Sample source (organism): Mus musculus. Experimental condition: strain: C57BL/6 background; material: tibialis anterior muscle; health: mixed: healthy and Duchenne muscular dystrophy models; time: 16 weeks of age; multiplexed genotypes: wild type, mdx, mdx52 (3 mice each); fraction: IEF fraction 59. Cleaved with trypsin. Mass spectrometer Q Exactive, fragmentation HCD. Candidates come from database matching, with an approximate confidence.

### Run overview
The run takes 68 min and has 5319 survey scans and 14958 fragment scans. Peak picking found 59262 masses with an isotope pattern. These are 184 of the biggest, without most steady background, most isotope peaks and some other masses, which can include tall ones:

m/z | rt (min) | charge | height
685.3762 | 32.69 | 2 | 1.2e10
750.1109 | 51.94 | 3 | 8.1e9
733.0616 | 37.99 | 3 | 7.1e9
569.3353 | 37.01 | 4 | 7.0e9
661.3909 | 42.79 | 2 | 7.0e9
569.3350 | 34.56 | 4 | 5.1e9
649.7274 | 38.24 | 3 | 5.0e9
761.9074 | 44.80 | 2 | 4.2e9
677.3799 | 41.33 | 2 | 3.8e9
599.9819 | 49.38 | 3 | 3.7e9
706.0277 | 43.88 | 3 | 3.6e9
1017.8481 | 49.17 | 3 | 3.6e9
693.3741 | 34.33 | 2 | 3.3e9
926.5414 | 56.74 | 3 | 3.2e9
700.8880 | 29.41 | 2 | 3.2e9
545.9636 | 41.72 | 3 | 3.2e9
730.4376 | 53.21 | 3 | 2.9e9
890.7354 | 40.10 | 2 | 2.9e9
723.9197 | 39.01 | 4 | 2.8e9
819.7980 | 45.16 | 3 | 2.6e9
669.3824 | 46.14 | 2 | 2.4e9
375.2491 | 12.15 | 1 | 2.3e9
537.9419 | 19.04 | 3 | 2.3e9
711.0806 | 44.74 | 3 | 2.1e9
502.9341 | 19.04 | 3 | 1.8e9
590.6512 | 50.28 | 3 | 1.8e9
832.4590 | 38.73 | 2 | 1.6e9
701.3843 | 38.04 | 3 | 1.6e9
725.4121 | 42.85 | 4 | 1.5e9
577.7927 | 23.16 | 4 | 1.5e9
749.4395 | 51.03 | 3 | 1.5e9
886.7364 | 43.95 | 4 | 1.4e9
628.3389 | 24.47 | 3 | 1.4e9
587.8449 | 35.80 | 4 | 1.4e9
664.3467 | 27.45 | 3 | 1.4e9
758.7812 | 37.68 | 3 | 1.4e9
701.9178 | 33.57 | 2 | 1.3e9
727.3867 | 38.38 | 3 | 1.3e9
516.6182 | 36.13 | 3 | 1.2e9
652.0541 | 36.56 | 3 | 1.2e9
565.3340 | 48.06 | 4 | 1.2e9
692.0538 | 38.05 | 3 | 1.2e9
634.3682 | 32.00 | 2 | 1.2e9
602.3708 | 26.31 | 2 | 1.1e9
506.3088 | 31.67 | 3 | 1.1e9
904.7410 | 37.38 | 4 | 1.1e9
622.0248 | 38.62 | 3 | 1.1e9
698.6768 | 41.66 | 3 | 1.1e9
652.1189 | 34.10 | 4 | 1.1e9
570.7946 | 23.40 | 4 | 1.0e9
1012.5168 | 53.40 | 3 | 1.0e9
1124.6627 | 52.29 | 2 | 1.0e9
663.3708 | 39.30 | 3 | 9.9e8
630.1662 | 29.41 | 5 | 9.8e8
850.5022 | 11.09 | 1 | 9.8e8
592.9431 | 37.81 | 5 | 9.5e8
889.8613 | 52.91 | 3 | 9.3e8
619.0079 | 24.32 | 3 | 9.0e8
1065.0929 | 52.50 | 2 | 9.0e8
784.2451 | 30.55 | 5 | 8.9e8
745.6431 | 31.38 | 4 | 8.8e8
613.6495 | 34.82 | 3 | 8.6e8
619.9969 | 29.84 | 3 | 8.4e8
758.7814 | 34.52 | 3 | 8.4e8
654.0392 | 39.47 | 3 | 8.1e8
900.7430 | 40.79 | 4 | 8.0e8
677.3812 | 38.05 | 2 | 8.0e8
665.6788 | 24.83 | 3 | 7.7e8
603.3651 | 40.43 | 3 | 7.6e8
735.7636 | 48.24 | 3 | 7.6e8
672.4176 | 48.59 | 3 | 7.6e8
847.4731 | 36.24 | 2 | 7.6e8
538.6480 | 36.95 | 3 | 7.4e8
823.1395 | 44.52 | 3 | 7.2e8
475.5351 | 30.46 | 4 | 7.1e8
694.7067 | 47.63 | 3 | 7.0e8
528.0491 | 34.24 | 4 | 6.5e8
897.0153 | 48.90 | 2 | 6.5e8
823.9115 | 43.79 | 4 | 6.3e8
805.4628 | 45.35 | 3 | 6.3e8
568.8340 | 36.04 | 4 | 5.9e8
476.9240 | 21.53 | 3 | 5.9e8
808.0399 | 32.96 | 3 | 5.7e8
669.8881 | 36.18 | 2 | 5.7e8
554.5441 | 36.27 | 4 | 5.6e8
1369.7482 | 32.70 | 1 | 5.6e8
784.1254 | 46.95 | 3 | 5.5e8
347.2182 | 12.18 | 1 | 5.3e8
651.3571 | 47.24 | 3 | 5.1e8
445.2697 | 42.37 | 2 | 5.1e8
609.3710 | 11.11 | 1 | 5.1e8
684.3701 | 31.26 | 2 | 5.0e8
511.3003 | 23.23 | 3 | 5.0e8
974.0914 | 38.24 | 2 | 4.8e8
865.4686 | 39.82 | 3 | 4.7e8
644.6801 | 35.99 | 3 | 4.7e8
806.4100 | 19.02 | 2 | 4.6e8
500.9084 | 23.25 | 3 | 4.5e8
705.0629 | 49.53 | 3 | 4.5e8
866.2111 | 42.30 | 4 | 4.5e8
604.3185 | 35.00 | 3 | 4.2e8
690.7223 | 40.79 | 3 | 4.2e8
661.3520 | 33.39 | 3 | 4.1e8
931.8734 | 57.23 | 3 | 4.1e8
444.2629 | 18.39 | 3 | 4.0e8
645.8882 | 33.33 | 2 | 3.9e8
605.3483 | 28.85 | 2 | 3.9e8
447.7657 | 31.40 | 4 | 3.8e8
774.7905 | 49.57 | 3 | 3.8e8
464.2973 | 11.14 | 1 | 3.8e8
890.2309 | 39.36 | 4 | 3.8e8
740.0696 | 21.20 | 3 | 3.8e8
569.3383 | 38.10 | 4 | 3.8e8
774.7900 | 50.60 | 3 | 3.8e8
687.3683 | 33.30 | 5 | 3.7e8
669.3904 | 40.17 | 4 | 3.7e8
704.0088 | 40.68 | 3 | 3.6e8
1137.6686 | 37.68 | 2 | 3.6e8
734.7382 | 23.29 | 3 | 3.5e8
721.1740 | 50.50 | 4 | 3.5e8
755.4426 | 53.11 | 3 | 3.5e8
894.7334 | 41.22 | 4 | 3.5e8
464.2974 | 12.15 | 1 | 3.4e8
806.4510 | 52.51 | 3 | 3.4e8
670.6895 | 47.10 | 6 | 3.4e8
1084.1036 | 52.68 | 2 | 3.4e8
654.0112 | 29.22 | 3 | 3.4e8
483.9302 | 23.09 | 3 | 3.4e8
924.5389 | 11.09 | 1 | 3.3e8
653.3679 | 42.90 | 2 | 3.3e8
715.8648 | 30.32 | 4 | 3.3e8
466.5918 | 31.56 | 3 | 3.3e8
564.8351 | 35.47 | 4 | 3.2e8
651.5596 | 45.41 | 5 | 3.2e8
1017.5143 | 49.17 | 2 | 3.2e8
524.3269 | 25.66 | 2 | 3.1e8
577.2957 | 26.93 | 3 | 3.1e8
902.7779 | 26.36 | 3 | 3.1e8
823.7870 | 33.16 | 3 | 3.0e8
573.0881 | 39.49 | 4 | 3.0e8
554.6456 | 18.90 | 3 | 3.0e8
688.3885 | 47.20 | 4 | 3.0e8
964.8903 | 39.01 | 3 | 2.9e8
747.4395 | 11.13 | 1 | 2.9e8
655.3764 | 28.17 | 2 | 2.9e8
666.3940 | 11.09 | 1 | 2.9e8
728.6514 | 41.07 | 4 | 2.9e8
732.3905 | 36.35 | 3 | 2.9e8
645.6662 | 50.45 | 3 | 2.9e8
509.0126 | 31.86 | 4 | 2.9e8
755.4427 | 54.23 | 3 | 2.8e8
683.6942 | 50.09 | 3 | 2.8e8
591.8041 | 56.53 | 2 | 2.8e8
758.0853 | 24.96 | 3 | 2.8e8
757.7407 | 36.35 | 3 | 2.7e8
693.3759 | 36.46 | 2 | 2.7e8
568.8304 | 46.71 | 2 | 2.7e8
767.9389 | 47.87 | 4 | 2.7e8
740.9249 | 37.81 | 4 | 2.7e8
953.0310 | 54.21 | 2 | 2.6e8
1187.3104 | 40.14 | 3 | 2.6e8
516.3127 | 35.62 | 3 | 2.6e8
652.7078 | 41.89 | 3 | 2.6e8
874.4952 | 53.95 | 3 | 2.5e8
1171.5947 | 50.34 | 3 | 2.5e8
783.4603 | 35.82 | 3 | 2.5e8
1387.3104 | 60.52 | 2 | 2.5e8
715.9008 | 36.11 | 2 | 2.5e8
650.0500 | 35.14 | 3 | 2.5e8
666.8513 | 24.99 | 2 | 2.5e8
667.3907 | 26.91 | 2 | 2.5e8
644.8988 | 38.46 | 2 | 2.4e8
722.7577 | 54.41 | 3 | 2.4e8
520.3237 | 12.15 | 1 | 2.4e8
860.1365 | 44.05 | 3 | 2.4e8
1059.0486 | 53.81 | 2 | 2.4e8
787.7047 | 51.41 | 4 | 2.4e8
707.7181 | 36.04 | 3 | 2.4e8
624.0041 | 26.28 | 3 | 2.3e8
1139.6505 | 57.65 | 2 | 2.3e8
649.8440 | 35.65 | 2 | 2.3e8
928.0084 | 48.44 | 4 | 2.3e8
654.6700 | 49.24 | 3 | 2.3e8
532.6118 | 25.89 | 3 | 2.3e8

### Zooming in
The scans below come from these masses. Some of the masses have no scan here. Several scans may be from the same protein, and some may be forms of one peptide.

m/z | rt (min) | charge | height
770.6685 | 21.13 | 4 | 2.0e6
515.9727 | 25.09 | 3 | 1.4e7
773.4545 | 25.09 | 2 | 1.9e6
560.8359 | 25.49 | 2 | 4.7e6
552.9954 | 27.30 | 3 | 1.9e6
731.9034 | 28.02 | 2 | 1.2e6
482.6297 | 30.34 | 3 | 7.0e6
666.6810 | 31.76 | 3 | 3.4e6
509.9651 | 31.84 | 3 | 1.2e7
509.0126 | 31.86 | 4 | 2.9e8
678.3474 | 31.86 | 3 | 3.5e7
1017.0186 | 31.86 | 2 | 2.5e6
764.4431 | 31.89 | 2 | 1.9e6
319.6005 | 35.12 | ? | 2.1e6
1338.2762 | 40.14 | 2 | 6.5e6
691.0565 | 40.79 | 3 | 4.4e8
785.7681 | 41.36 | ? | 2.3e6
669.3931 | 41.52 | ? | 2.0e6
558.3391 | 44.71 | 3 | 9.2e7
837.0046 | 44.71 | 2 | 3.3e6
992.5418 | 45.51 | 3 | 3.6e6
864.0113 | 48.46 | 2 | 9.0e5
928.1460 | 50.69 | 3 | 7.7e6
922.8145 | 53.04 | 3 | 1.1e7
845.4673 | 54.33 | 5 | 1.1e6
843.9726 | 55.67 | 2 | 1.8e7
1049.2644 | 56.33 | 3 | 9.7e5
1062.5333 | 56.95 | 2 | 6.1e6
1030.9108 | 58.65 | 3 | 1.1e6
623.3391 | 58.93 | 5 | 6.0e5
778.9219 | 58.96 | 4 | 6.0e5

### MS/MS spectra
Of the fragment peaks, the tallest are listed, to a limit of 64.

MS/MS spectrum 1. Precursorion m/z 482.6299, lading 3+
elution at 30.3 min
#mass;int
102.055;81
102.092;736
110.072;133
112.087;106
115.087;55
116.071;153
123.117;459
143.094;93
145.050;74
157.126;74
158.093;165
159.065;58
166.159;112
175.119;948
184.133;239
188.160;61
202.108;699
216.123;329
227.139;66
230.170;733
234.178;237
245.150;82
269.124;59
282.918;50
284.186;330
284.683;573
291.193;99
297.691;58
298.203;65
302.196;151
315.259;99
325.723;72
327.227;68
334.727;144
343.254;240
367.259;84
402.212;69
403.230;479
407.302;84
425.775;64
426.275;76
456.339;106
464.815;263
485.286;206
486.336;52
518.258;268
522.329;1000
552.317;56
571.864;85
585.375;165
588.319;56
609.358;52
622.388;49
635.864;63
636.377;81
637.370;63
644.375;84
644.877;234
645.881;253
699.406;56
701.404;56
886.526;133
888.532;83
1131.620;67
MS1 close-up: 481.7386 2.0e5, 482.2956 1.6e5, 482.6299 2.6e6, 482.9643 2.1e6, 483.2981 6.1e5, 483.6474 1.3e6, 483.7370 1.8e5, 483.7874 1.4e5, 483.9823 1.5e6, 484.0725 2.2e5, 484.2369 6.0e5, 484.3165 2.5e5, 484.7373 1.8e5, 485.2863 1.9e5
Labelled peaks: 522.329 = b5++, 175.119 = y1, 230.170 = tag ion, 403.230 = y3, 518.258 = y4, 464.815 = b4++, 343.254 = b1, 158.093 = y1-NH3, 112.087 = Imm-R-NH3, 456.339 = b2, 315.259 = a1, 571.864 = b6++, 407.302 = b3++, 102.055 = Imm-E, 588.319 = internal K[+229.1629]DD, 701.404 = internal IK[+229.1629]DD, 552.317 = y7++
Rank 1: [+229.1629]-LIK[+229.1629]DDVER [99%]

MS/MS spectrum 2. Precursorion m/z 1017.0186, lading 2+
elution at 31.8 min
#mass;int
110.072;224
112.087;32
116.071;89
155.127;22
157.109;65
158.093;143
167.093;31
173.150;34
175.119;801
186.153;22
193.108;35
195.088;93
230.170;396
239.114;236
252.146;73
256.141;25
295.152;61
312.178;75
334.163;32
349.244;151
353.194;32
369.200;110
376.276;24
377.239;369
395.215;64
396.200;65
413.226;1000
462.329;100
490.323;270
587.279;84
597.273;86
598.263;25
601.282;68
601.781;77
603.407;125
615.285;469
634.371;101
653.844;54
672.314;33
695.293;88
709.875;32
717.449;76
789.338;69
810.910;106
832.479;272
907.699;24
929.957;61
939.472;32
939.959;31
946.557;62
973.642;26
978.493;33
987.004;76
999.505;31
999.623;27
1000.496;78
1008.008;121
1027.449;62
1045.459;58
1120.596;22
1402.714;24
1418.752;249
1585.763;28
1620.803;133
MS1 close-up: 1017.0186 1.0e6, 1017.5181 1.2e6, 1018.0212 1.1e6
Labelled peaks: 413.226 = y3, 175.119 = y1, 615.285 = y5, 230.170 = tag ion, 377.239 = b1, 832.479 = b5, 490.323 = b2, 1418.752 = b10, 239.114 = internal TH, 110.072 = Imm-H, 349.244 = a1, 158.093 = y1-NH3, 1620.803 = b12, 603.407 = b3, 1008.008 = precursor-H2O++, 810.910 = b12++, 462.329 = a2, 597.273 = y5-H2O, 601.781 = y10++ 13C, 717.449 = b4, 312.178 = y2, 601.282 = y10++, 396.200 = y3-NH3, 157.109 = y1-H2O, 395.215 = y3-H2O, 1027.449 = y9-H2O, 295.152 = y2-NH3, 929.957 = b14++, 1045.459 = y9, 709.875 = b10++, 112.087 = Imm-R-NH3, 598.263 = y5-NH3
Rank 1: [+229.1629]-FIINDREVSDSDTHR [99%]

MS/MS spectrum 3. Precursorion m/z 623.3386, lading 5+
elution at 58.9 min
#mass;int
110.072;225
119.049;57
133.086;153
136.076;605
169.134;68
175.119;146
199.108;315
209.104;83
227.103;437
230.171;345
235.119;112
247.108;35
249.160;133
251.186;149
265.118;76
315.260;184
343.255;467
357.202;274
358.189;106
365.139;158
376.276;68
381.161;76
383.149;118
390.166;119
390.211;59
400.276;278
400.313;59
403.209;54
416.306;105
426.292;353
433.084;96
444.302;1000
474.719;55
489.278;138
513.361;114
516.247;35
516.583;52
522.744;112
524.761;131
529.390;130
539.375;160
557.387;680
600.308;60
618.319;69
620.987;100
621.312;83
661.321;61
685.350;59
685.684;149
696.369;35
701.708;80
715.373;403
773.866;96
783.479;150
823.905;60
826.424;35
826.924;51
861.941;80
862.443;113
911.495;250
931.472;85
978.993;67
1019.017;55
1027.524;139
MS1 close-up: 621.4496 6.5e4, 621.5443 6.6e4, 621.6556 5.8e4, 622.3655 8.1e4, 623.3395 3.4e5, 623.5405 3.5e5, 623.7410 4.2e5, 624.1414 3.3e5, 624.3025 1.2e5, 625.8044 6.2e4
Labelled peaks: 444.302 = b2, 557.387 = b3, 136.076 = Imm-Y, 343.255 = b1, 227.103 = internal PE, 715.373 = y6, 426.292 = b2-H2O, 230.171 = tag ion, 199.108 = internal PE-CO, 911.495 = y8, 110.072 = Imm-H, 315.260 = a1, 539.375 = b3-H2O, 783.479 = b5, 175.119 = y1, 1027.524 = y18++, 489.278 = y4, 529.390 = a3, 390.166 = internal PEY, 862.443 = y15++ 13C, 235.119 = internal PH, 358.189 = y6++, 416.306 = a2, 209.104 = internal HA, 861.941 = y15++, 618.319 = y5, 978.993 = y17++, 600.308 = y5-H2O, 390.211 = y3, 685.350 = y18+++, 1019.017 = y18-NH3++, 403.209 = internal PPHA, 826.924 = y14++ 13C, 826.424 = y14++
Rank 1: [+229.1629]-LTLPEYLPPHAVIYIDVPVPEVQSR, carrying a calcium ion in place of two protons (+37.947 Da) at an undetermined site [90%]

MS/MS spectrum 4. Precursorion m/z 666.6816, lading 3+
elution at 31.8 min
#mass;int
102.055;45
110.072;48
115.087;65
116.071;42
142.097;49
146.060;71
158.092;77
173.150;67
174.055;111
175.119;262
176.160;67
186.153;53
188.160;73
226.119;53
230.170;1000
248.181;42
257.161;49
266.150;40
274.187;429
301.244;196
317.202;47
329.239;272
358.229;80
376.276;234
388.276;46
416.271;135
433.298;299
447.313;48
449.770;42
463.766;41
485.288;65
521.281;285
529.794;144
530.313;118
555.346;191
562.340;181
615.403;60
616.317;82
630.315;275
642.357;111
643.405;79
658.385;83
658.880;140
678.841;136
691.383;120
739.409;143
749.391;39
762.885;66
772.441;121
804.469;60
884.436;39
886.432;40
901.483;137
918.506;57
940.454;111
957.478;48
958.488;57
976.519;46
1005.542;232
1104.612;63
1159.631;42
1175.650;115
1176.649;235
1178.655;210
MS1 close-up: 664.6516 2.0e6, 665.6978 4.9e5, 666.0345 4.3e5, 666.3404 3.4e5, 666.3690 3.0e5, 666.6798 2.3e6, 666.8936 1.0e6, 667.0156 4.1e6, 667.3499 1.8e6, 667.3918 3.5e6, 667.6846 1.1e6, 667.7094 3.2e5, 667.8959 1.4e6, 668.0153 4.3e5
Labelled peaks: 230.170 = tag ion, 274.187 = y2, 521.281 = b7++, 630.315 = b8++, 175.119 = y1, 555.346 = b3-NH3, 739.409 = y7, 678.841 = b9++, 416.271 = b2, 642.357 = y6, 940.454 = y8-NH3, 158.092 = y1-NH3, 762.885 = b11++, 958.488 = y8 13C, 257.161 = y2-NH3, 957.478 = y8, 317.202 = b1, 388.276 = a2, 102.055 = Imm-E, 463.766 = b6++, 266.150 = internal PPA
Rank 1: [+229.1629]-SVRPQEDW[+31.9898]PPAAEVR [90%]

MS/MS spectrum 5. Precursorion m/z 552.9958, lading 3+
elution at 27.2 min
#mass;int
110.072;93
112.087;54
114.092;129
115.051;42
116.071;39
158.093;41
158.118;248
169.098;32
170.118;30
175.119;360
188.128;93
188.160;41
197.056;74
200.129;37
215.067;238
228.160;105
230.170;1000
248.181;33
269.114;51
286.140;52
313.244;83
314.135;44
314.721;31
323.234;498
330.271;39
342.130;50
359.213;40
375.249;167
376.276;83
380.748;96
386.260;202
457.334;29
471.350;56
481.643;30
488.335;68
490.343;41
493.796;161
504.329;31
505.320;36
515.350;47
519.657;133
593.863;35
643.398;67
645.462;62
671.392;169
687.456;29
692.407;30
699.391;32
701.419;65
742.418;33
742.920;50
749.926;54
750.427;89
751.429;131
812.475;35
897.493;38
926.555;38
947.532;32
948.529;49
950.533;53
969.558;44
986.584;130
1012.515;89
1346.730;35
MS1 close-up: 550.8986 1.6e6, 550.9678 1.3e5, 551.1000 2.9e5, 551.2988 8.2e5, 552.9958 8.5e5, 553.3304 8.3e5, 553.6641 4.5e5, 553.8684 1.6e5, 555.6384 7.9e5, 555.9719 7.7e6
Labelled peaks: 230.170 = tag ion, 323.234 = y3++, 175.119 = y1, 671.392 = b3, 493.796 = y6++, 986.584 = y6, 380.748 = y4++, 1012.515 = b6, 643.398 = a3, 645.462 = y3, 112.087 = Imm-R-NH3, 342.130 = internal PED, 515.350 = y2-NH3, 969.558 = y6-NH3, 158.093 = y1-NH3, 897.493 = b5, 812.475 = internal PEDIK[+229.1629], 314.721 = y3-NH3++
Rank 1: [+229.1629]-NVK[+100.0160]PEDIK[+229.1629]R [90%]

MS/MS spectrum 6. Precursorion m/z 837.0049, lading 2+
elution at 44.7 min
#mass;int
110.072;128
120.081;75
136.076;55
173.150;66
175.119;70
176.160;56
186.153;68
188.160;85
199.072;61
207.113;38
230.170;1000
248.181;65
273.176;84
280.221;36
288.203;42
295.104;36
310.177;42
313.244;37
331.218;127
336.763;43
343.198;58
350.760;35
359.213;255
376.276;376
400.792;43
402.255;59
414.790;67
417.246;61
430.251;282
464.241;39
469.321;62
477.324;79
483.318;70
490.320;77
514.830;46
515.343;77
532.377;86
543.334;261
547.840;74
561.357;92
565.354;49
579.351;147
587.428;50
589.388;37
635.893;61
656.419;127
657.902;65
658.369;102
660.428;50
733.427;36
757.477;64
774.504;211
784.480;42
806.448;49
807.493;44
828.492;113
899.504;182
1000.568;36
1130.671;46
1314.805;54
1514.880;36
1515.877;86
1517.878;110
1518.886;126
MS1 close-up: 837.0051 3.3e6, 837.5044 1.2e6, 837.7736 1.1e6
Labelled peaks: 230.170 = tag ion, 376.276 = y1, 430.251 = b2, 543.334 = b3, 359.213 = b1, 774.504 = y4, 899.504 = b6, 656.419 = b4, 331.218 = a1, 828.492 = precursor-NH3++, 532.377 = y2, 515.343 = a3, 657.902 = y9++, 757.477 = y4-NH3, 402.255 = a2, 1314.805 = y9, 1130.671 = y7, 784.480 = b5, 1000.568 = y6-NH3
Rank 1: [+229.1629]-EALIQDLERK[+229.1629] [99%]

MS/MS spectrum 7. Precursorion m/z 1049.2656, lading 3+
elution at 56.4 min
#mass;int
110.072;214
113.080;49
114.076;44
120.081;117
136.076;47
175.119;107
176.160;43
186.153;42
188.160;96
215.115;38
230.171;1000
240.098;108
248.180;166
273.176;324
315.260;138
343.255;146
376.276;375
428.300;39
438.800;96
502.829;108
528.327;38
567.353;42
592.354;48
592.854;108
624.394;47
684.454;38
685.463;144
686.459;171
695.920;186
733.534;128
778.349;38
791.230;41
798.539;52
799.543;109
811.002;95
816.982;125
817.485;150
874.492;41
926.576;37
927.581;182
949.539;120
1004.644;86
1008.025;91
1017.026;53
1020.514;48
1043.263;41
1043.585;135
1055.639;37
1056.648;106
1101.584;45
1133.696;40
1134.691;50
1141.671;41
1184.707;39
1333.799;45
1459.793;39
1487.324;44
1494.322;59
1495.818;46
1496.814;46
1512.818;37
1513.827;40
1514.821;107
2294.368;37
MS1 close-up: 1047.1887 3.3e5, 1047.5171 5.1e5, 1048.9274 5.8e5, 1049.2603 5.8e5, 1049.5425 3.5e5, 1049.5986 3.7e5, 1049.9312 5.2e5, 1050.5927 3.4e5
Labelled peaks: 230.171 = tag ion, 376.276 = y1, 695.920 = y8++, 817.485 = y10++ 13C, 733.534 = y2, 816.982 = y10++, 502.829 = y4++, 438.800 = y3++, 1004.644 = y4, 1134.691 = y5 13C, 1333.799 = y7, 567.353 = y5++, 1043.263 = precursor-H2O+++, 874.492 = y11++, 1133.696 = y5
Rank 1: [+229.1629]-VK[+229.1629]LEQQVDDLEGSLEQE[+14.0157]K[+229.1629]K[+229.1629] [90%]

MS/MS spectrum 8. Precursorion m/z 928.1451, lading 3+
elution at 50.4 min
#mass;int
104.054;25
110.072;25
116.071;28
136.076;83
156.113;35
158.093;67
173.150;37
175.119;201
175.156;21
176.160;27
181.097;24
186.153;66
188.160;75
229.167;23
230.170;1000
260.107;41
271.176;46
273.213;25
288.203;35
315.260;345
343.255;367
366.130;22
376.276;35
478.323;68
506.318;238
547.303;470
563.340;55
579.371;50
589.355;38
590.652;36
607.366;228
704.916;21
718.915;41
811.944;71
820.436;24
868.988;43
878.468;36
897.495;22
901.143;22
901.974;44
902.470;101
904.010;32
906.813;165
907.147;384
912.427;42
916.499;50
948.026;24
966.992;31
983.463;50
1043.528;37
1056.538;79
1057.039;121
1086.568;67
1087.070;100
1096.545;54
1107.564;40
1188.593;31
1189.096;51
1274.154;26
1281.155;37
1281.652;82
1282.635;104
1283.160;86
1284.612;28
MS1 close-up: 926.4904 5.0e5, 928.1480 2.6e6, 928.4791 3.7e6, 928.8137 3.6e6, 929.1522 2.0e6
Labelled peaks: 230.170 = tag ion, 547.303 = y4, 907.147 = precursor-CH4SO+++ 13C, 343.255 = b1, 315.260 = a1, 506.318 = b2, 607.366 = b3, 175.119 = y1, 906.813 = precursor-CH4SO+++, 136.076 = Imm-Y, 478.323 = a2, 158.093 = y1-NH3, 1096.545 = y9, 579.371 = a3, 983.463 = y8, 916.499 = b6-CH4SO, 271.176 = y2-NH3, 901.974 = y13++, 912.427 = y7, 260.107 = internal MQ, 589.355 = b3-H2O, 288.203 = y2, 104.054 = Imm-M, 820.436 = y12++, 366.130 = internal SYD
Rank 1: [+229.1629]-IYTPM[+15.9949]EYK[+229.1629]GELASYDMQLR [99%]

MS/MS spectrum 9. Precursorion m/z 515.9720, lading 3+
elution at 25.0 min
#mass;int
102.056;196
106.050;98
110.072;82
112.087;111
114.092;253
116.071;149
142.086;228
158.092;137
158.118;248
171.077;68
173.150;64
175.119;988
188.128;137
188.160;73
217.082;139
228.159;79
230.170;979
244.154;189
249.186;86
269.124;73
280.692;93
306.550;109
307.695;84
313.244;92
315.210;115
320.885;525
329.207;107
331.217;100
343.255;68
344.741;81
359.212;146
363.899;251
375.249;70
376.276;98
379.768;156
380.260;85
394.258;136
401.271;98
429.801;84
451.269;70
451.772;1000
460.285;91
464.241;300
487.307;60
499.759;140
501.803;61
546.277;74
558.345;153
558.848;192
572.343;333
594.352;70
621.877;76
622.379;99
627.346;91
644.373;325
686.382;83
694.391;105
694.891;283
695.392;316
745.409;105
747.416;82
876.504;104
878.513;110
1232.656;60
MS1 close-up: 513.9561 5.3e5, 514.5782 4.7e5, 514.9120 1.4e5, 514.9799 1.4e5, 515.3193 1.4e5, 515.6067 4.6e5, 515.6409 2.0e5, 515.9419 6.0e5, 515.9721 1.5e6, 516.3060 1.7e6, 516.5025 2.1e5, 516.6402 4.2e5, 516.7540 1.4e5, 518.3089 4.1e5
Labelled peaks: 451.772 = b4++, 175.119 = y1, 230.170 = tag ion, 572.343 = b6++, 644.373 = y5, 102.056 = Imm-E, 359.212 = b1, 158.092 = y1-NH3, 394.258 = b3++, 112.087 = Imm-R-NH3, 331.217 = a1, 622.379 = b7++ 13C, 627.346 = y5-NH3, 621.877 = b7++, 594.352 = y8++
Rank 1: [+229.1629]-EK[+229.1629]ADQLVER [98%]

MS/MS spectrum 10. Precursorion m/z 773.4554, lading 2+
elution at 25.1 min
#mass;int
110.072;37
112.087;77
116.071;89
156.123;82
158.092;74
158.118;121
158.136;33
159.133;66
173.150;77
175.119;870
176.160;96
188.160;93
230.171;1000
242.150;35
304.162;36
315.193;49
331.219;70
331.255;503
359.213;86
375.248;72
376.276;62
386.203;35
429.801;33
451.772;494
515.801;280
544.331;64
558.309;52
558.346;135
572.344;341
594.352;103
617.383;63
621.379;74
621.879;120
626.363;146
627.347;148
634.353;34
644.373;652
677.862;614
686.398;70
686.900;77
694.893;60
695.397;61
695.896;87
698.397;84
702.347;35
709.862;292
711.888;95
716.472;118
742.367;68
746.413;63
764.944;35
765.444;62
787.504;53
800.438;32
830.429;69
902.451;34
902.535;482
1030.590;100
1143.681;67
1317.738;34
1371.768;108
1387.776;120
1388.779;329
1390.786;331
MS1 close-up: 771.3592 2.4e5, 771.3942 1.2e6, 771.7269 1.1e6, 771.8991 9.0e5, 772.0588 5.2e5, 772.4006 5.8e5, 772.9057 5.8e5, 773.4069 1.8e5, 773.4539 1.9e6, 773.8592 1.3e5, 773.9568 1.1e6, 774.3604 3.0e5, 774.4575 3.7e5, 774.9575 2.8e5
The same neutral mass as scan 9, in a different charge state and at about the same time. The peaks in common include scan 9's b1, b4++, b6++, b7++, y1, y5 and y8++.
Labelled peaks: 230.171 = tag ion, 175.119 = y1, 644.373 = y5, 451.772 = b4++, 902.535 = b4, 572.344 = b6++, 515.801 = b5++, 627.347 = y5-NH3, 626.363 = y5-H2O, 621.879 = b7++, 716.472 = b2, 594.352 = y8++, 1030.590 = b5, 359.213 = b1, 112.087 = Imm-R-NH3, 686.900 = b8++ 13C, 158.092 = y1-NH3, 331.219 = a1, 686.398 = b8++, 742.367 = y6-NH3, 1143.681 = b6, 544.331 = internal K[+229.1629]AD, 765.444 = precursor-NH3++ 13C, 787.504 = b3, 304.162 = y2, 386.203 = y3-NH3, 242.150 = internal QL, 764.944 = precursor-NH3++
Rank 1: [+229.1629]-EK[+229.1629]ADQLVER [99%]

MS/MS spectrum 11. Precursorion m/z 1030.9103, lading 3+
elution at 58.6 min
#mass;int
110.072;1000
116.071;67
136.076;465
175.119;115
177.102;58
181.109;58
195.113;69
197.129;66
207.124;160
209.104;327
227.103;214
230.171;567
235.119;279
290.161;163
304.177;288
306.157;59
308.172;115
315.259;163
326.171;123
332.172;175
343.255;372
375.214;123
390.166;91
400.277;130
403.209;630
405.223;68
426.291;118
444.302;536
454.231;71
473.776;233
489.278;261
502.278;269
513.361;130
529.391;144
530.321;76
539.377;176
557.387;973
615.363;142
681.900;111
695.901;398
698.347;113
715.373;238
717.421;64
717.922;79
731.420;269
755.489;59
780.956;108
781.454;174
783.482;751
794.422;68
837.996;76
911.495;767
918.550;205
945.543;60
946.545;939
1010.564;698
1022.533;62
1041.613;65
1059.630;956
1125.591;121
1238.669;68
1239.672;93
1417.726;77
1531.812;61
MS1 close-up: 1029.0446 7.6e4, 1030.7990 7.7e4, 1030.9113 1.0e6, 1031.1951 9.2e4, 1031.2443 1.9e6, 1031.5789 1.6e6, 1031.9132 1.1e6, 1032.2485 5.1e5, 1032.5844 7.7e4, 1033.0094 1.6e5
Labelled peaks: nothing assigned
Rank 1: unassigned

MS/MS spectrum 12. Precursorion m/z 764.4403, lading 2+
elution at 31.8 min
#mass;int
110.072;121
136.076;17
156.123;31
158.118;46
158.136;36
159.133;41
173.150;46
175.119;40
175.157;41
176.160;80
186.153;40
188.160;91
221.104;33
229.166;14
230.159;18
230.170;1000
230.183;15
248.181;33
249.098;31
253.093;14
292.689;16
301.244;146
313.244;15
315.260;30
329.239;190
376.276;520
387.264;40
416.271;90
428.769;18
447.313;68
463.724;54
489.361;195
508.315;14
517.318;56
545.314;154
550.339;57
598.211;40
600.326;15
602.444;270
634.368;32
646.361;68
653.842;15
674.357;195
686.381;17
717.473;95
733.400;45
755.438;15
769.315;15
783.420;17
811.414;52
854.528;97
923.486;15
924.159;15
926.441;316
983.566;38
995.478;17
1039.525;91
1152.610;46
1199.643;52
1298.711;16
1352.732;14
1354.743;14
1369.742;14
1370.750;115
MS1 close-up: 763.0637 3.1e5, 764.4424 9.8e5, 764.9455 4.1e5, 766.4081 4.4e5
Labelled peaks: 230.170 = tag ion, 376.276 = y1, 926.441 = b6, 602.444 = y3, 489.361 = y2, 674.357 = b4, 329.239 = b1, 545.314 = b3, 301.244 = a1, 110.072 = Imm-H, 854.528 = y5, 717.473 = y4, 1039.525 = b7, 416.271 = b2, 646.361 = a4, 517.318 = a3, 463.724 = b6++, 1199.643 = y8, 811.414 = b5, 1152.610 = b8, 983.566 = y6, 783.420 = a5, 600.326 = y8++, 755.438 = precursor-H2O++, 253.093 = internal HD
Rank 1: [+229.1629]-VSEEHDILK[+229.1629] [90%]

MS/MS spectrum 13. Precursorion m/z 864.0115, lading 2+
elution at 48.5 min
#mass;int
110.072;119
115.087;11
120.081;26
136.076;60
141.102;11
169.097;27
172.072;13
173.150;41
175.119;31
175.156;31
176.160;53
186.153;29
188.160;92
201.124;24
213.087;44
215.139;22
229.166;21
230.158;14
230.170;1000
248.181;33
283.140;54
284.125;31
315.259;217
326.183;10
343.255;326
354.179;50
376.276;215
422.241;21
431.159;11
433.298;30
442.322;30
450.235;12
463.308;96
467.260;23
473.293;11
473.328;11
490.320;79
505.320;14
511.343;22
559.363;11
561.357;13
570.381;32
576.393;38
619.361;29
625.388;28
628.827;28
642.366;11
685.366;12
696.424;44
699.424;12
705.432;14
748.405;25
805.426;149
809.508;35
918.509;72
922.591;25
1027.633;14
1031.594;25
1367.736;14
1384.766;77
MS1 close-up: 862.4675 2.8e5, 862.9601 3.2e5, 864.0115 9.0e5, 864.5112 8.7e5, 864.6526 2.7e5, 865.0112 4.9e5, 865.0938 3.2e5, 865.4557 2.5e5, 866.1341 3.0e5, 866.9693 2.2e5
Labelled peaks: 230.170 = tag ion, 343.255 = b1, 315.259 = a1, 376.276 = y1, 805.426 = y5, 490.320 = y2, 1384.766 = y11, 918.509 = y6, 283.140 = internal PAN, 354.179 = internal PANA, 696.424 = b5, 809.508 = b6, 619.361 = y3, 625.388 = b4, 1031.594 = y7, 748.405 = y4, 922.591 = b7, 467.260 = internal PANAL, 511.343 = b3, 1367.736 = y11-NH3, 473.293 = y2-NH3
Rank 1: [+229.1629]-LPANALLGEENK[+229.1629] [99%]

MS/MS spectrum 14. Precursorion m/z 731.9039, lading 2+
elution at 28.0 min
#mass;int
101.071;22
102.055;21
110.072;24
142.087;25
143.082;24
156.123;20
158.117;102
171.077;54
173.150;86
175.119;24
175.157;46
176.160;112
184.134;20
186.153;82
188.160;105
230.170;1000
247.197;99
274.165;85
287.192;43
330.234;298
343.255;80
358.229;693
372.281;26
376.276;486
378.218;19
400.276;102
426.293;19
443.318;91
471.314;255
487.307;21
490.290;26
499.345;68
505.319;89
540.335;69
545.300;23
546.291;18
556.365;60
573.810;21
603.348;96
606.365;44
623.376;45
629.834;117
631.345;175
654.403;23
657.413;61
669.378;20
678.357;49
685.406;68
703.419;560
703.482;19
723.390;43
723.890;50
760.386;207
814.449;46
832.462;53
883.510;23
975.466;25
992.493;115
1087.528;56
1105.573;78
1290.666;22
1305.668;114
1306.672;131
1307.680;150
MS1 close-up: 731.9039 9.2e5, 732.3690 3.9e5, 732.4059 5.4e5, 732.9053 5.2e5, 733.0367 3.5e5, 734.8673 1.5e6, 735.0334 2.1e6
Labelled peaks: 230.170 = tag ion, 358.229 = b1, 703.419 = y4, 376.276 = y1, 330.234 = a1, 471.314 = b2, 760.386 = b4, 631.345 = b3, 992.493 = y6, 603.348 = a3, 443.318 = a2, 505.319 = y2, 1105.573 = y7, 685.406 = y4-H2O, 1087.528 = b7, 832.462 = y5, 723.890 = precursor-NH3++ 13C, 814.449 = y5-H2O, 606.365 = y3, 723.390 = precursor-NH3++, 975.466 = y6-NH3, 101.071 = Imm-Q, 487.307 = y2-H2O, 102.055 = Imm-E
Rank 1: [+229.1629]-QIC[+57.0215]EPTEK[+229.1629] [99%]

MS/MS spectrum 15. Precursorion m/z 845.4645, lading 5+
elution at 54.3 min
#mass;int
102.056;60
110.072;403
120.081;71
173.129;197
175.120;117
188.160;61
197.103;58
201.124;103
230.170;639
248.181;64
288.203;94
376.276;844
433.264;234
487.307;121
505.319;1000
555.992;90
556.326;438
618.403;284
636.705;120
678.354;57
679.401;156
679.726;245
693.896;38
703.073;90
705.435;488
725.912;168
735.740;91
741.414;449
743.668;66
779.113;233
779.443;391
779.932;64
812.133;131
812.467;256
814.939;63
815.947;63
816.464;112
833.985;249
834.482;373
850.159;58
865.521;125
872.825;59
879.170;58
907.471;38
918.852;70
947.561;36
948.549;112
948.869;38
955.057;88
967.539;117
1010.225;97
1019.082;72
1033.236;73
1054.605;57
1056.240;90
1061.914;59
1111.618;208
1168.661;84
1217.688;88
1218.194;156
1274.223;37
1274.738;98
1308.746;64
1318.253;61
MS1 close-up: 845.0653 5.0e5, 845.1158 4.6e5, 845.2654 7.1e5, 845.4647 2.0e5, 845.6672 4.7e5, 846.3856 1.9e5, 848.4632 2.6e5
Labelled peaks: 505.319 = y2, 376.276 = y1, 230.170 = tag ion, 705.435 = y4, 556.326 = b8+++, 110.072 = Imm-H, 779.443 = b14+++, 834.482 = y5, 618.403 = y3, 812.467 = b15+++, 833.985 = b8++, 679.726 = b11+++, 433.264 = b3++, 173.129 = internal SL-CO, 1218.194 = b15++, 865.521 = b3, 487.307 = y2-H2O, 967.539 = b20+++, 816.464 = y5-H2O, 948.549 = b19+++, 201.124 = internal SL, 1274.738 = b16++, 1010.225 = b22+++, 955.057 = b10++, 1168.661 = b14++, 1019.082 = b11++, 1318.253 = b17++, 102.056 = Imm-E, 879.170 = b17+++, 850.159 = b16+++, 1054.605 = b12++, 947.561 = y6
Rank 1: [+229.1629]-YK[+229.1629]DSLK[+229.1629]EDLQ[+0.9840]QADLVISHAGAGSC[+57.0215]LESLEK[+229.1629] as its M+1 isotope [70%] / [+229.1629]-YK[+229.1629]DSLK[+229.1629]EDLQQ[+0.9840]ADLVISHAGAGSC[+57.0215]LESLEK[+229.1629] as its M+1 isotope [10%] / [+229.1629]-YK[+229.1629]DSLK[+229.1629]EDLQQADLVISHAGAGSC[+57.0215]LESLEK[+229.1629] as its M+2 isotope [10%]

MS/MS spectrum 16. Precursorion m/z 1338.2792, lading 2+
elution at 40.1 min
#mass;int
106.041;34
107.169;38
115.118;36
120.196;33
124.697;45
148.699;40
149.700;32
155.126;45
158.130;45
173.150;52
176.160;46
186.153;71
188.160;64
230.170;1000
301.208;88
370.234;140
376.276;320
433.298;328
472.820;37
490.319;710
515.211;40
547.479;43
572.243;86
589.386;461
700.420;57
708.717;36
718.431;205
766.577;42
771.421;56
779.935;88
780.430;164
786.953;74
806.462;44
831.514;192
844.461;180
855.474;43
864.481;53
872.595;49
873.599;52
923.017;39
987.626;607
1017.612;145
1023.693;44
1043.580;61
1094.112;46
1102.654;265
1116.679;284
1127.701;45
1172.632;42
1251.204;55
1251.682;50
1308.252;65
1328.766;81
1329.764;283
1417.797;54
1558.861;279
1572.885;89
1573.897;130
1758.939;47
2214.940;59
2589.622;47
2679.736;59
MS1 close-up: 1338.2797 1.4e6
Labelled peaks: 230.170 = tag ion, 490.319 = y3, 987.626 = b5, 589.386 = y4, 433.298 = y2, 376.276 = y1, 1116.679 = y9, 1558.861 = b10, 1102.654 = b6, 718.431 = y5, 831.514 = y6, 844.461 = y14++, 780.430 = b10++ 13C, 1017.612 = y8, 1573.897 = y13 13C, 1572.885 = y13, 301.208 = b1, 779.935 = b10++, 1328.766 = precursor-H2O++, 786.953 = y13++, 1043.580 = b15++, 700.420 = y5-H2O, 771.421 = b10-NH3++, 864.481 = b12-NH3++, 873.599 = b4 13C, 872.595 = b4
Rank 1: [+229.1629]-ATLK[+229.1629]DDRGQDVSVLEVGGK[+229.1629] as its M+1 isotope [99%]

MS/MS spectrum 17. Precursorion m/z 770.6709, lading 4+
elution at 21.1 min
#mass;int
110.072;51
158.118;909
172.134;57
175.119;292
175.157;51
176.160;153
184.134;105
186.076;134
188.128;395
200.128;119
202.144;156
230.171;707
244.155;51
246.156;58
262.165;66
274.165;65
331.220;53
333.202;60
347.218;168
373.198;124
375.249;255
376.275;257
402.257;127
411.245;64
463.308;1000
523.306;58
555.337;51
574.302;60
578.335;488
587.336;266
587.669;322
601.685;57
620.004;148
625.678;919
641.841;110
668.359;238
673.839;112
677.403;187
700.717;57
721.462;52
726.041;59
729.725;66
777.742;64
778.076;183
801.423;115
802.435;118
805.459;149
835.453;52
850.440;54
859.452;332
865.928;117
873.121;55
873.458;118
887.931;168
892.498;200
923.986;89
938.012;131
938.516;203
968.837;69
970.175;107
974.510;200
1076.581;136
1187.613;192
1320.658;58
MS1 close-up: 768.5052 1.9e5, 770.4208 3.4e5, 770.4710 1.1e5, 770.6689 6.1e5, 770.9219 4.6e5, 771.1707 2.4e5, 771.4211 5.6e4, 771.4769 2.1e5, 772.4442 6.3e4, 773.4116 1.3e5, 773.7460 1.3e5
Labelled peaks: 463.308 = y2, 625.678 = b11+++, 230.171 = tag ion, 578.335 = y3, 587.669 = b10+++ 13C, 587.336 = b10+++, 376.275 = y1, 668.359 = b12+++, 938.516 = b11++ 13C, 892.498 = y7, 1187.613 = y10-NH3, 677.403 = y4, 778.076 = b16+++ 13C, 805.459 = y6, 1076.581 = y9, 938.012 = b11++, 801.423 = b17+++, 729.725 = b14+++, 777.742 = b16+++, 574.302 = b3, 523.306 = b5++, 700.717 = b13+++, 331.220 = b1
Rank 1: [+229.1629]-TNENK[+229.1629]GQGK[+229.1629]DDQPSSGAVDSK[+229.1629] as its M+1 isotope [98%]

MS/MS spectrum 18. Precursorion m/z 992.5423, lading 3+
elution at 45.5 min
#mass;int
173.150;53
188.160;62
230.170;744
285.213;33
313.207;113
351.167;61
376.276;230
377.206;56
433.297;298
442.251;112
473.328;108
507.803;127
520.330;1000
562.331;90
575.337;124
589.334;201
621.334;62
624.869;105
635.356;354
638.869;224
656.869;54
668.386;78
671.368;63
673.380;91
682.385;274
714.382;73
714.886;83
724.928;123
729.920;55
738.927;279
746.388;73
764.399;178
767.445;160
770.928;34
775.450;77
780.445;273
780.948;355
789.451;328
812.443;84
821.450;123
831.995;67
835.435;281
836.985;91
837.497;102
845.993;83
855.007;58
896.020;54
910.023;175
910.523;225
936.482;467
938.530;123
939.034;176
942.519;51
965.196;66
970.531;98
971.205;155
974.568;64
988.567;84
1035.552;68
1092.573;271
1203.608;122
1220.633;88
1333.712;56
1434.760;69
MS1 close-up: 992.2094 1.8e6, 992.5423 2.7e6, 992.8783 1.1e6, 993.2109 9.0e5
Labelled peaks: 520.330 = y3, 230.170 = tag ion, 936.482 = y7, 635.356 = y4, 433.297 = y2, 835.435 = y6, 1092.573 = y9, 376.276 = y1, 764.399 = y5, 821.450 = b10++, 1203.608 = y10-NH3, 442.251 = b2-CH4SO, 970.531 = b13++, 1220.633 = y10, 812.443 = b10-H2O++, 714.886 = b8++ 13C, 714.382 = b8++, 746.388 = y5-H2O, 1434.760 = y12, 1035.552 = y8, 621.334 = b6++, 377.206 = b1, 1333.712 = y11, 770.928 = b9++
Rank 1: [+229.1629]-M[+15.9949]EQSK[+229.1629]YVSLTIQGVTAEDSGK[+229.1629] as its M+1 isotope [99%]

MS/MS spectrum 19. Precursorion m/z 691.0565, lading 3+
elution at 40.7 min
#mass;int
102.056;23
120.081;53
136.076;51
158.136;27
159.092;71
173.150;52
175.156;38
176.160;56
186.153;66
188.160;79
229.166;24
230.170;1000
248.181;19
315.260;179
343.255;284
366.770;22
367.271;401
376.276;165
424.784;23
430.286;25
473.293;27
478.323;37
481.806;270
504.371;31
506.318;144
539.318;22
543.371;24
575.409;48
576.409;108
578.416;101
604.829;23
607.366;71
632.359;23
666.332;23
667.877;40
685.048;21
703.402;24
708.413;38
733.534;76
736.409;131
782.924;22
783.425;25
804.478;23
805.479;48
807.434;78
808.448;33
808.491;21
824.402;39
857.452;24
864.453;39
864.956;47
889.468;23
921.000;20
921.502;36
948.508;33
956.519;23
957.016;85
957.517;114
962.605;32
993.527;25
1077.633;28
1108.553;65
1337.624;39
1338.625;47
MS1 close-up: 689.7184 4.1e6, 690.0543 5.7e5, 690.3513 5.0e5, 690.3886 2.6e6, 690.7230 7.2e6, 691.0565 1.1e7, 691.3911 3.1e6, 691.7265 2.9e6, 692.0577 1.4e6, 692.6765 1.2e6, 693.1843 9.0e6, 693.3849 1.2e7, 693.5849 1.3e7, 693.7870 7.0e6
Labelled peaks: 230.170 = tag ion, 367.271 = y2++, 343.255 = b1, 481.806 = y4++, 315.260 = a1, 376.276 = y1, 506.318 = b2, 736.409 = b4, 733.534 = y2, 607.366 = b3, 159.092 = Imm-W, 1108.553 = b7, 136.076 = Imm-Y, 864.956 = y10++ 13C, 1338.625 = b9 13C, 667.877 = y7++, 864.453 = y10++, 1337.624 = b9, 708.413 = a4, 478.323 = a2, 962.605 = y4, 1077.633 = y5, 473.293 = y4-NH3++, 783.425 = y9++ 13C, 993.527 = b6, 424.784 = y3++, 632.359 = y6++, 102.056 = Imm-E, 782.924 = y9++, 539.318 = y5++, 685.048 = precursor-NH3+++
Rank 1: [+229.1629]-LYTEAWDNDK[+229.1629]K[+229.1629] as its M+1 isotope [90%] / [+229.1629]-ELTYQTEEDK[+229.1629]K[+229.1629] [5%]

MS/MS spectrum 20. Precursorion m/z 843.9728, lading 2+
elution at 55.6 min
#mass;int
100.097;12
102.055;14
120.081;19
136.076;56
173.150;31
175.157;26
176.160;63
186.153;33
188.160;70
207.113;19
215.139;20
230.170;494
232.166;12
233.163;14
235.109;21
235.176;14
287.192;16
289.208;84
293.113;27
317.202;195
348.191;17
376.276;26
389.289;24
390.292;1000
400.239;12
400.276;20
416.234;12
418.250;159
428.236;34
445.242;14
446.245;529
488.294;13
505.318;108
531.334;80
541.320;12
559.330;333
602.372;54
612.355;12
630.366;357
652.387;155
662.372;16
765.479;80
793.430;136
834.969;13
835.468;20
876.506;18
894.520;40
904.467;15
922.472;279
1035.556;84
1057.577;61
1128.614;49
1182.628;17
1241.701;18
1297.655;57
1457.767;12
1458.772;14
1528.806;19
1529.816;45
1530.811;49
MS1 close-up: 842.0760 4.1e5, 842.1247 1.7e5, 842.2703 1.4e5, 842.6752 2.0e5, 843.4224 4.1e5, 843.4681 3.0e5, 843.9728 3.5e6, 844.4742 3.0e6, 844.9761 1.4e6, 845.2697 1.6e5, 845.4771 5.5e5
Labelled peaks: nothing assigned
Rank 1: no confident match

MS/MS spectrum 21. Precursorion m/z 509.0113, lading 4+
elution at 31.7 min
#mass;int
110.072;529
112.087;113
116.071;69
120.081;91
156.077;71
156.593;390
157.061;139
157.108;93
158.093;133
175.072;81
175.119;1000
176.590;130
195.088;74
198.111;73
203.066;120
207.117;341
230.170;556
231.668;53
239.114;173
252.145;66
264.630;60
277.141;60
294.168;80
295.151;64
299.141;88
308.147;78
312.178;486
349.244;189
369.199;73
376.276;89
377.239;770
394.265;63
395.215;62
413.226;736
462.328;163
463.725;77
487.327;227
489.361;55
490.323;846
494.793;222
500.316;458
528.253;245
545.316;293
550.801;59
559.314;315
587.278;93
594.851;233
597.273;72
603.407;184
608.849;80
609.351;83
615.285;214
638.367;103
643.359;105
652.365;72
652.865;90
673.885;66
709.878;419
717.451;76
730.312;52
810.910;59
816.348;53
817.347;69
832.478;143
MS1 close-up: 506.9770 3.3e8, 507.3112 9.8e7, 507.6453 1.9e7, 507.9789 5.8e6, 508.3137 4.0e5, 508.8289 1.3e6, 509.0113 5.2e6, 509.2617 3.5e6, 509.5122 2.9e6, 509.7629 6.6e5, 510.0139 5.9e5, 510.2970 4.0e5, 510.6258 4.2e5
The same neutral mass as scan 2, at another charge and at about the same time. The peaks in common include scan 2's b4, b5, b10++, b12++, y1, y2, y3 and y5.
Labelled peaks: 175.119 = y1, 490.323 = b2, 377.239 = b1, 413.226 = y3, 230.170 = tag ion, 110.072 = Imm-H, 312.178 = y2, 709.878 = b10++, 156.593 = y2++, 207.117 = y3++, 559.314 = b7++, 528.253 = y4, 494.793 = b6++, 615.285 = y5, 349.244 = a1, 603.407 = b3, 239.114 = internal TH, 462.328 = a2, 832.478 = b5, 158.093 = y1-NH3, 203.066 = internal SD, 112.087 = Imm-R-NH3, 643.359 = b9-H2O++, 157.108 = y1-H2O, 120.081 = Imm-F, 652.865 = b9++ 13C, 299.141 = y5-H2O++, 609.351 = b8++ 13C, 175.072 = internal SD-CO, 608.849 = b8++, 294.168 = y2-H2O, 308.147 = y5++, 717.451 = b4, 198.111 = y3-H2O++, 597.273 = y5-H2O, 652.365 = b9++, 817.347 = y7, 295.151 = y2-NH3, 395.215 = y3-H2O, 264.630 = y4++, 550.801 = b7-NH3++, 810.910 = b12++, 730.312 = y6
Rank 1: [+229.1629]-FIINDREVSDSDTHR [99%]

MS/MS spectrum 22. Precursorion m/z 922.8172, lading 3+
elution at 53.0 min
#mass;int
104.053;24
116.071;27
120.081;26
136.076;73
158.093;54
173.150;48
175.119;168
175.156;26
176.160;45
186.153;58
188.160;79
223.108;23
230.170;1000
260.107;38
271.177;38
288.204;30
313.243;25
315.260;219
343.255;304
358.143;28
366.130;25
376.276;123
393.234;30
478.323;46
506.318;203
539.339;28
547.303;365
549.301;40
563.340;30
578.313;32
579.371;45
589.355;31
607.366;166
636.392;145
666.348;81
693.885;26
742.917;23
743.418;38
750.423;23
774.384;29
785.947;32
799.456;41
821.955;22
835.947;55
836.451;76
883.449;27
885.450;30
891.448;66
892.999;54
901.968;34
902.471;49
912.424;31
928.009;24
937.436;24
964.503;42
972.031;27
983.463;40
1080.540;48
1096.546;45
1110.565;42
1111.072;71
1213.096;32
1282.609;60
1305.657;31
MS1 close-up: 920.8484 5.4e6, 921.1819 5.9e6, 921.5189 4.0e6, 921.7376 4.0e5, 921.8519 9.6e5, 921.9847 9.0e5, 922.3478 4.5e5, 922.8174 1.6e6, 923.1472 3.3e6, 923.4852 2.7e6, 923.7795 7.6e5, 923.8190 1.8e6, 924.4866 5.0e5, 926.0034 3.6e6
Relative to scan 8, the neutral mass is about 15.98 Da lighter. Recurring here: scan 8's b3, y1, y2, y4, y7, y8, y9 and y13++.
Labelled peaks: 230.170 = tag ion, 547.303 = y4, 343.255 = b1, 315.260 = a1, 506.318 = b2, 175.119 = y1, 607.366 = b3, 836.451 = b10++ 13C, 136.076 = Imm-Y, 1111.072 = b15++ 13C, 1282.609 = y11, 835.947 = b10++, 158.093 = y1-NH3, 902.471 = y13++ 13C, 1080.540 = y16++, 478.323 = a2, 1096.546 = y9, 579.371 = a3, 964.503 = b6, 1110.565 = b15++, 983.463 = y8, 271.177 = y2-NH3, 260.107 = internal MQ, 743.418 = b8++ 13C, 901.968 = y13++, 912.424 = y7, 589.355 = b3-H2O, 288.204 = y2, 358.143 = internal PME, 366.130 = internal SYD, 104.053 = Imm-M, 928.009 = b12++, 742.917 = b8++
Rank 1: [+229.1629]-IYTPMEYK[+229.1629]GELASYDMQLR [99%]

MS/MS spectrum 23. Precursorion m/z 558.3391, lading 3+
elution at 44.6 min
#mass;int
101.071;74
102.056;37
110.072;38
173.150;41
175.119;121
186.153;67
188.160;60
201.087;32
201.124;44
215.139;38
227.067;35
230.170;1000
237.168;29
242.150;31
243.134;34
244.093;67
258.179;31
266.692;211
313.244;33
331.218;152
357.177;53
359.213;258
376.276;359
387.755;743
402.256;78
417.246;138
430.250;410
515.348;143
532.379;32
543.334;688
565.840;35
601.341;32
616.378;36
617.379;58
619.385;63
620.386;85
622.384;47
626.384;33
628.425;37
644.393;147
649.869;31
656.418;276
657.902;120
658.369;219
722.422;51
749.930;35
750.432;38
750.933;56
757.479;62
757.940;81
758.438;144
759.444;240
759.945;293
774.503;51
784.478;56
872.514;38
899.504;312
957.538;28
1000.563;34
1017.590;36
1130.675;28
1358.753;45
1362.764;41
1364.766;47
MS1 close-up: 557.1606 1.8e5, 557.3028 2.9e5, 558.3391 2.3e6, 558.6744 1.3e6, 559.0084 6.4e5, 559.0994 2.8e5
The same neutral mass as scan 6, in a different charge state and at about the same time. Recurring here: scan 6's b4, b5, b6, y1, y2, y4, y7 and y9++.
Labelled peaks: 230.170 = tag ion, 387.755 = y4++, 543.334 = b3, 430.250 = b2, 376.276 = y1, 899.504 = b6, 656.418 = b4, 359.213 = b1, 266.692 = y2++, 331.218 = y3++, 644.393 = y3-NH3, 657.902 = y9++, 402.256 = a2, 101.071 = Imm-Q, 244.093 = internal QD, 757.479 = y4-NH3, 784.478 = b5, 357.177 = internal IQD, 774.503 = y4, 622.384 = y8++, 215.139 = internal LE-CO, 102.056 = Imm-E, 628.425 = a4, 1017.590 = y6, 565.840 = y7++, 1000.563 = y6-NH3, 243.134 = internal LE, 532.379 = y2, 258.179 = y2-NH3++, 242.150 = internal IQ, 1130.675 = y7
Rank 1: [+229.1629]-EALIQDLERK[+229.1629] [99%]

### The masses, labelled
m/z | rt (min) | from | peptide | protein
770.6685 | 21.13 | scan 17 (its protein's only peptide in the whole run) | [+229.1629]-TNENK[+229.1629]GQGK[+229.1629]DDQPSSGAVDSK[+229.1629] as its M+1 isotope | Arhgap18 (rests on one peptide)
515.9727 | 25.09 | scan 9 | [+229.1629]-EK[+229.1629]ADQLVER | Dst
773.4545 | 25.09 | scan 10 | [+229.1629]-EK[+229.1629]ADQLVER | Dst
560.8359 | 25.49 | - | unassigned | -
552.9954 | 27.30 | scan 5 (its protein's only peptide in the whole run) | [+229.1629]-NVK[+100.0160]PEDIK[+229.1629]R | Pmpca (rests on one peptide)
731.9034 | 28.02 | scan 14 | [+229.1629]-QIC[+57.0215]EPTEK[+229.1629] | Myom2
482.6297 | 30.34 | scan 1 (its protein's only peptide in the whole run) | [+229.1629]-LIK[+229.1629]DDVER | Pdxdc1 (rests on one peptide)
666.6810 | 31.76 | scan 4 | [+229.1629]-SVRPQEDW[+31.9898]PPAAEVR | Dst
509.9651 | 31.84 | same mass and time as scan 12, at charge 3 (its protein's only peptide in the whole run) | [+229.1629]-VSEEHDILK[+229.1629] | Hcls1 (rests on one peptide)
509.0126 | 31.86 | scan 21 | [+229.1629]-FIINDREVSDSDTHR | Myom2
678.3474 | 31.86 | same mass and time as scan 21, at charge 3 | [+229.1629]-FIINDREVSDSDTHR | Myom2
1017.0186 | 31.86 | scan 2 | [+229.1629]-FIINDREVSDSDTHR | Myom2
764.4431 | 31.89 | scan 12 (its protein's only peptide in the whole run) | [+229.1629]-VSEEHDILK[+229.1629] | Hcls1 (rests on one peptide)
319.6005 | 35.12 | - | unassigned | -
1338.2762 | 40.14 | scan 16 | [+229.1629]-ATLK[+229.1629]DDRGQDVSVLEVGGK[+229.1629] as its M+1 isotope | Myom2
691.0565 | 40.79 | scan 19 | [+229.1629]-LYTEAWDNDK[+229.1629]K[+229.1629] as its M+1 isotope | Neb
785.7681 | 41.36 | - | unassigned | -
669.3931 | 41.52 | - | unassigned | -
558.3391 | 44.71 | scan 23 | [+229.1629]-EALIQDLERK[+229.1629] | Myot
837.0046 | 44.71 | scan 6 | [+229.1629]-EALIQDLERK[+229.1629] | Myot
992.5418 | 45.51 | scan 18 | [+229.1629]-M[+15.9949]EQSK[+229.1629]YVSLTIQGVTAEDSGK[+229.1629] as its M+1 isotope | Myom2
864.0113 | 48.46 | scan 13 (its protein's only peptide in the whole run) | [+229.1629]-LPANALLGEENK[+229.1629] | Acadl (rests on one peptide)
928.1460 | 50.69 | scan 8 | [+229.1629]-IYTPM[+15.9949]EYK[+229.1629]GELASYDMQLR | Idh3b
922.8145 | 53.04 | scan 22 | [+229.1629]-IYTPMEYK[+229.1629]GELASYDMQLR | Idh3b
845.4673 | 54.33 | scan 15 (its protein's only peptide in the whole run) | [+229.1629]-YK[+229.1629]DSLK[+229.1629]EDLQ[+0.9840]QADLVISHAGAGSC[+57.0215]LESLEK[+229.1629] as its M+1 isotope (uncertain) | Glt28d2 (rests on one peptide)
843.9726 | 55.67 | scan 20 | unassigned | -
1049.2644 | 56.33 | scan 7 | [+229.1629]-VK[+229.1629]LEQQVDDLEGSLEQE[+14.0157]K[+229.1629]K[+229.1629] | Myh6 (or a close relative)
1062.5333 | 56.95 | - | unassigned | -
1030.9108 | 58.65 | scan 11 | unassigned | -
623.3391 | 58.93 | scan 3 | [+229.1629]-LTLPEYLPPHAVIYIDVPVPEVQSR with a calcium ion in place of two protons (+37.947 Da); the site is not settled | Ndufa10
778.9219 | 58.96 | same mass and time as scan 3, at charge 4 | [+229.1629]-LTLPEYLPPHAVIYIDVPVPEVQSR with a calcium ion in place of two protons (+37.947 Da); the site is not settled | Ndufa10

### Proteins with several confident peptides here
- Scans 2, 14, 16, 18 and 21: 4 peptides of Myomesin 2 (Myom2, Q14BI5). These scans cover residues 1049-1063, 1200-1218, 1289-1296 and 1395-1415 of its 1463 residues.
- Scans 4, 9 and 10: 2 peptides of Dystonin (Dst, Q91ZU6). These scans cover residues 1261-1269 and 2960-2974 of its 7393 residues.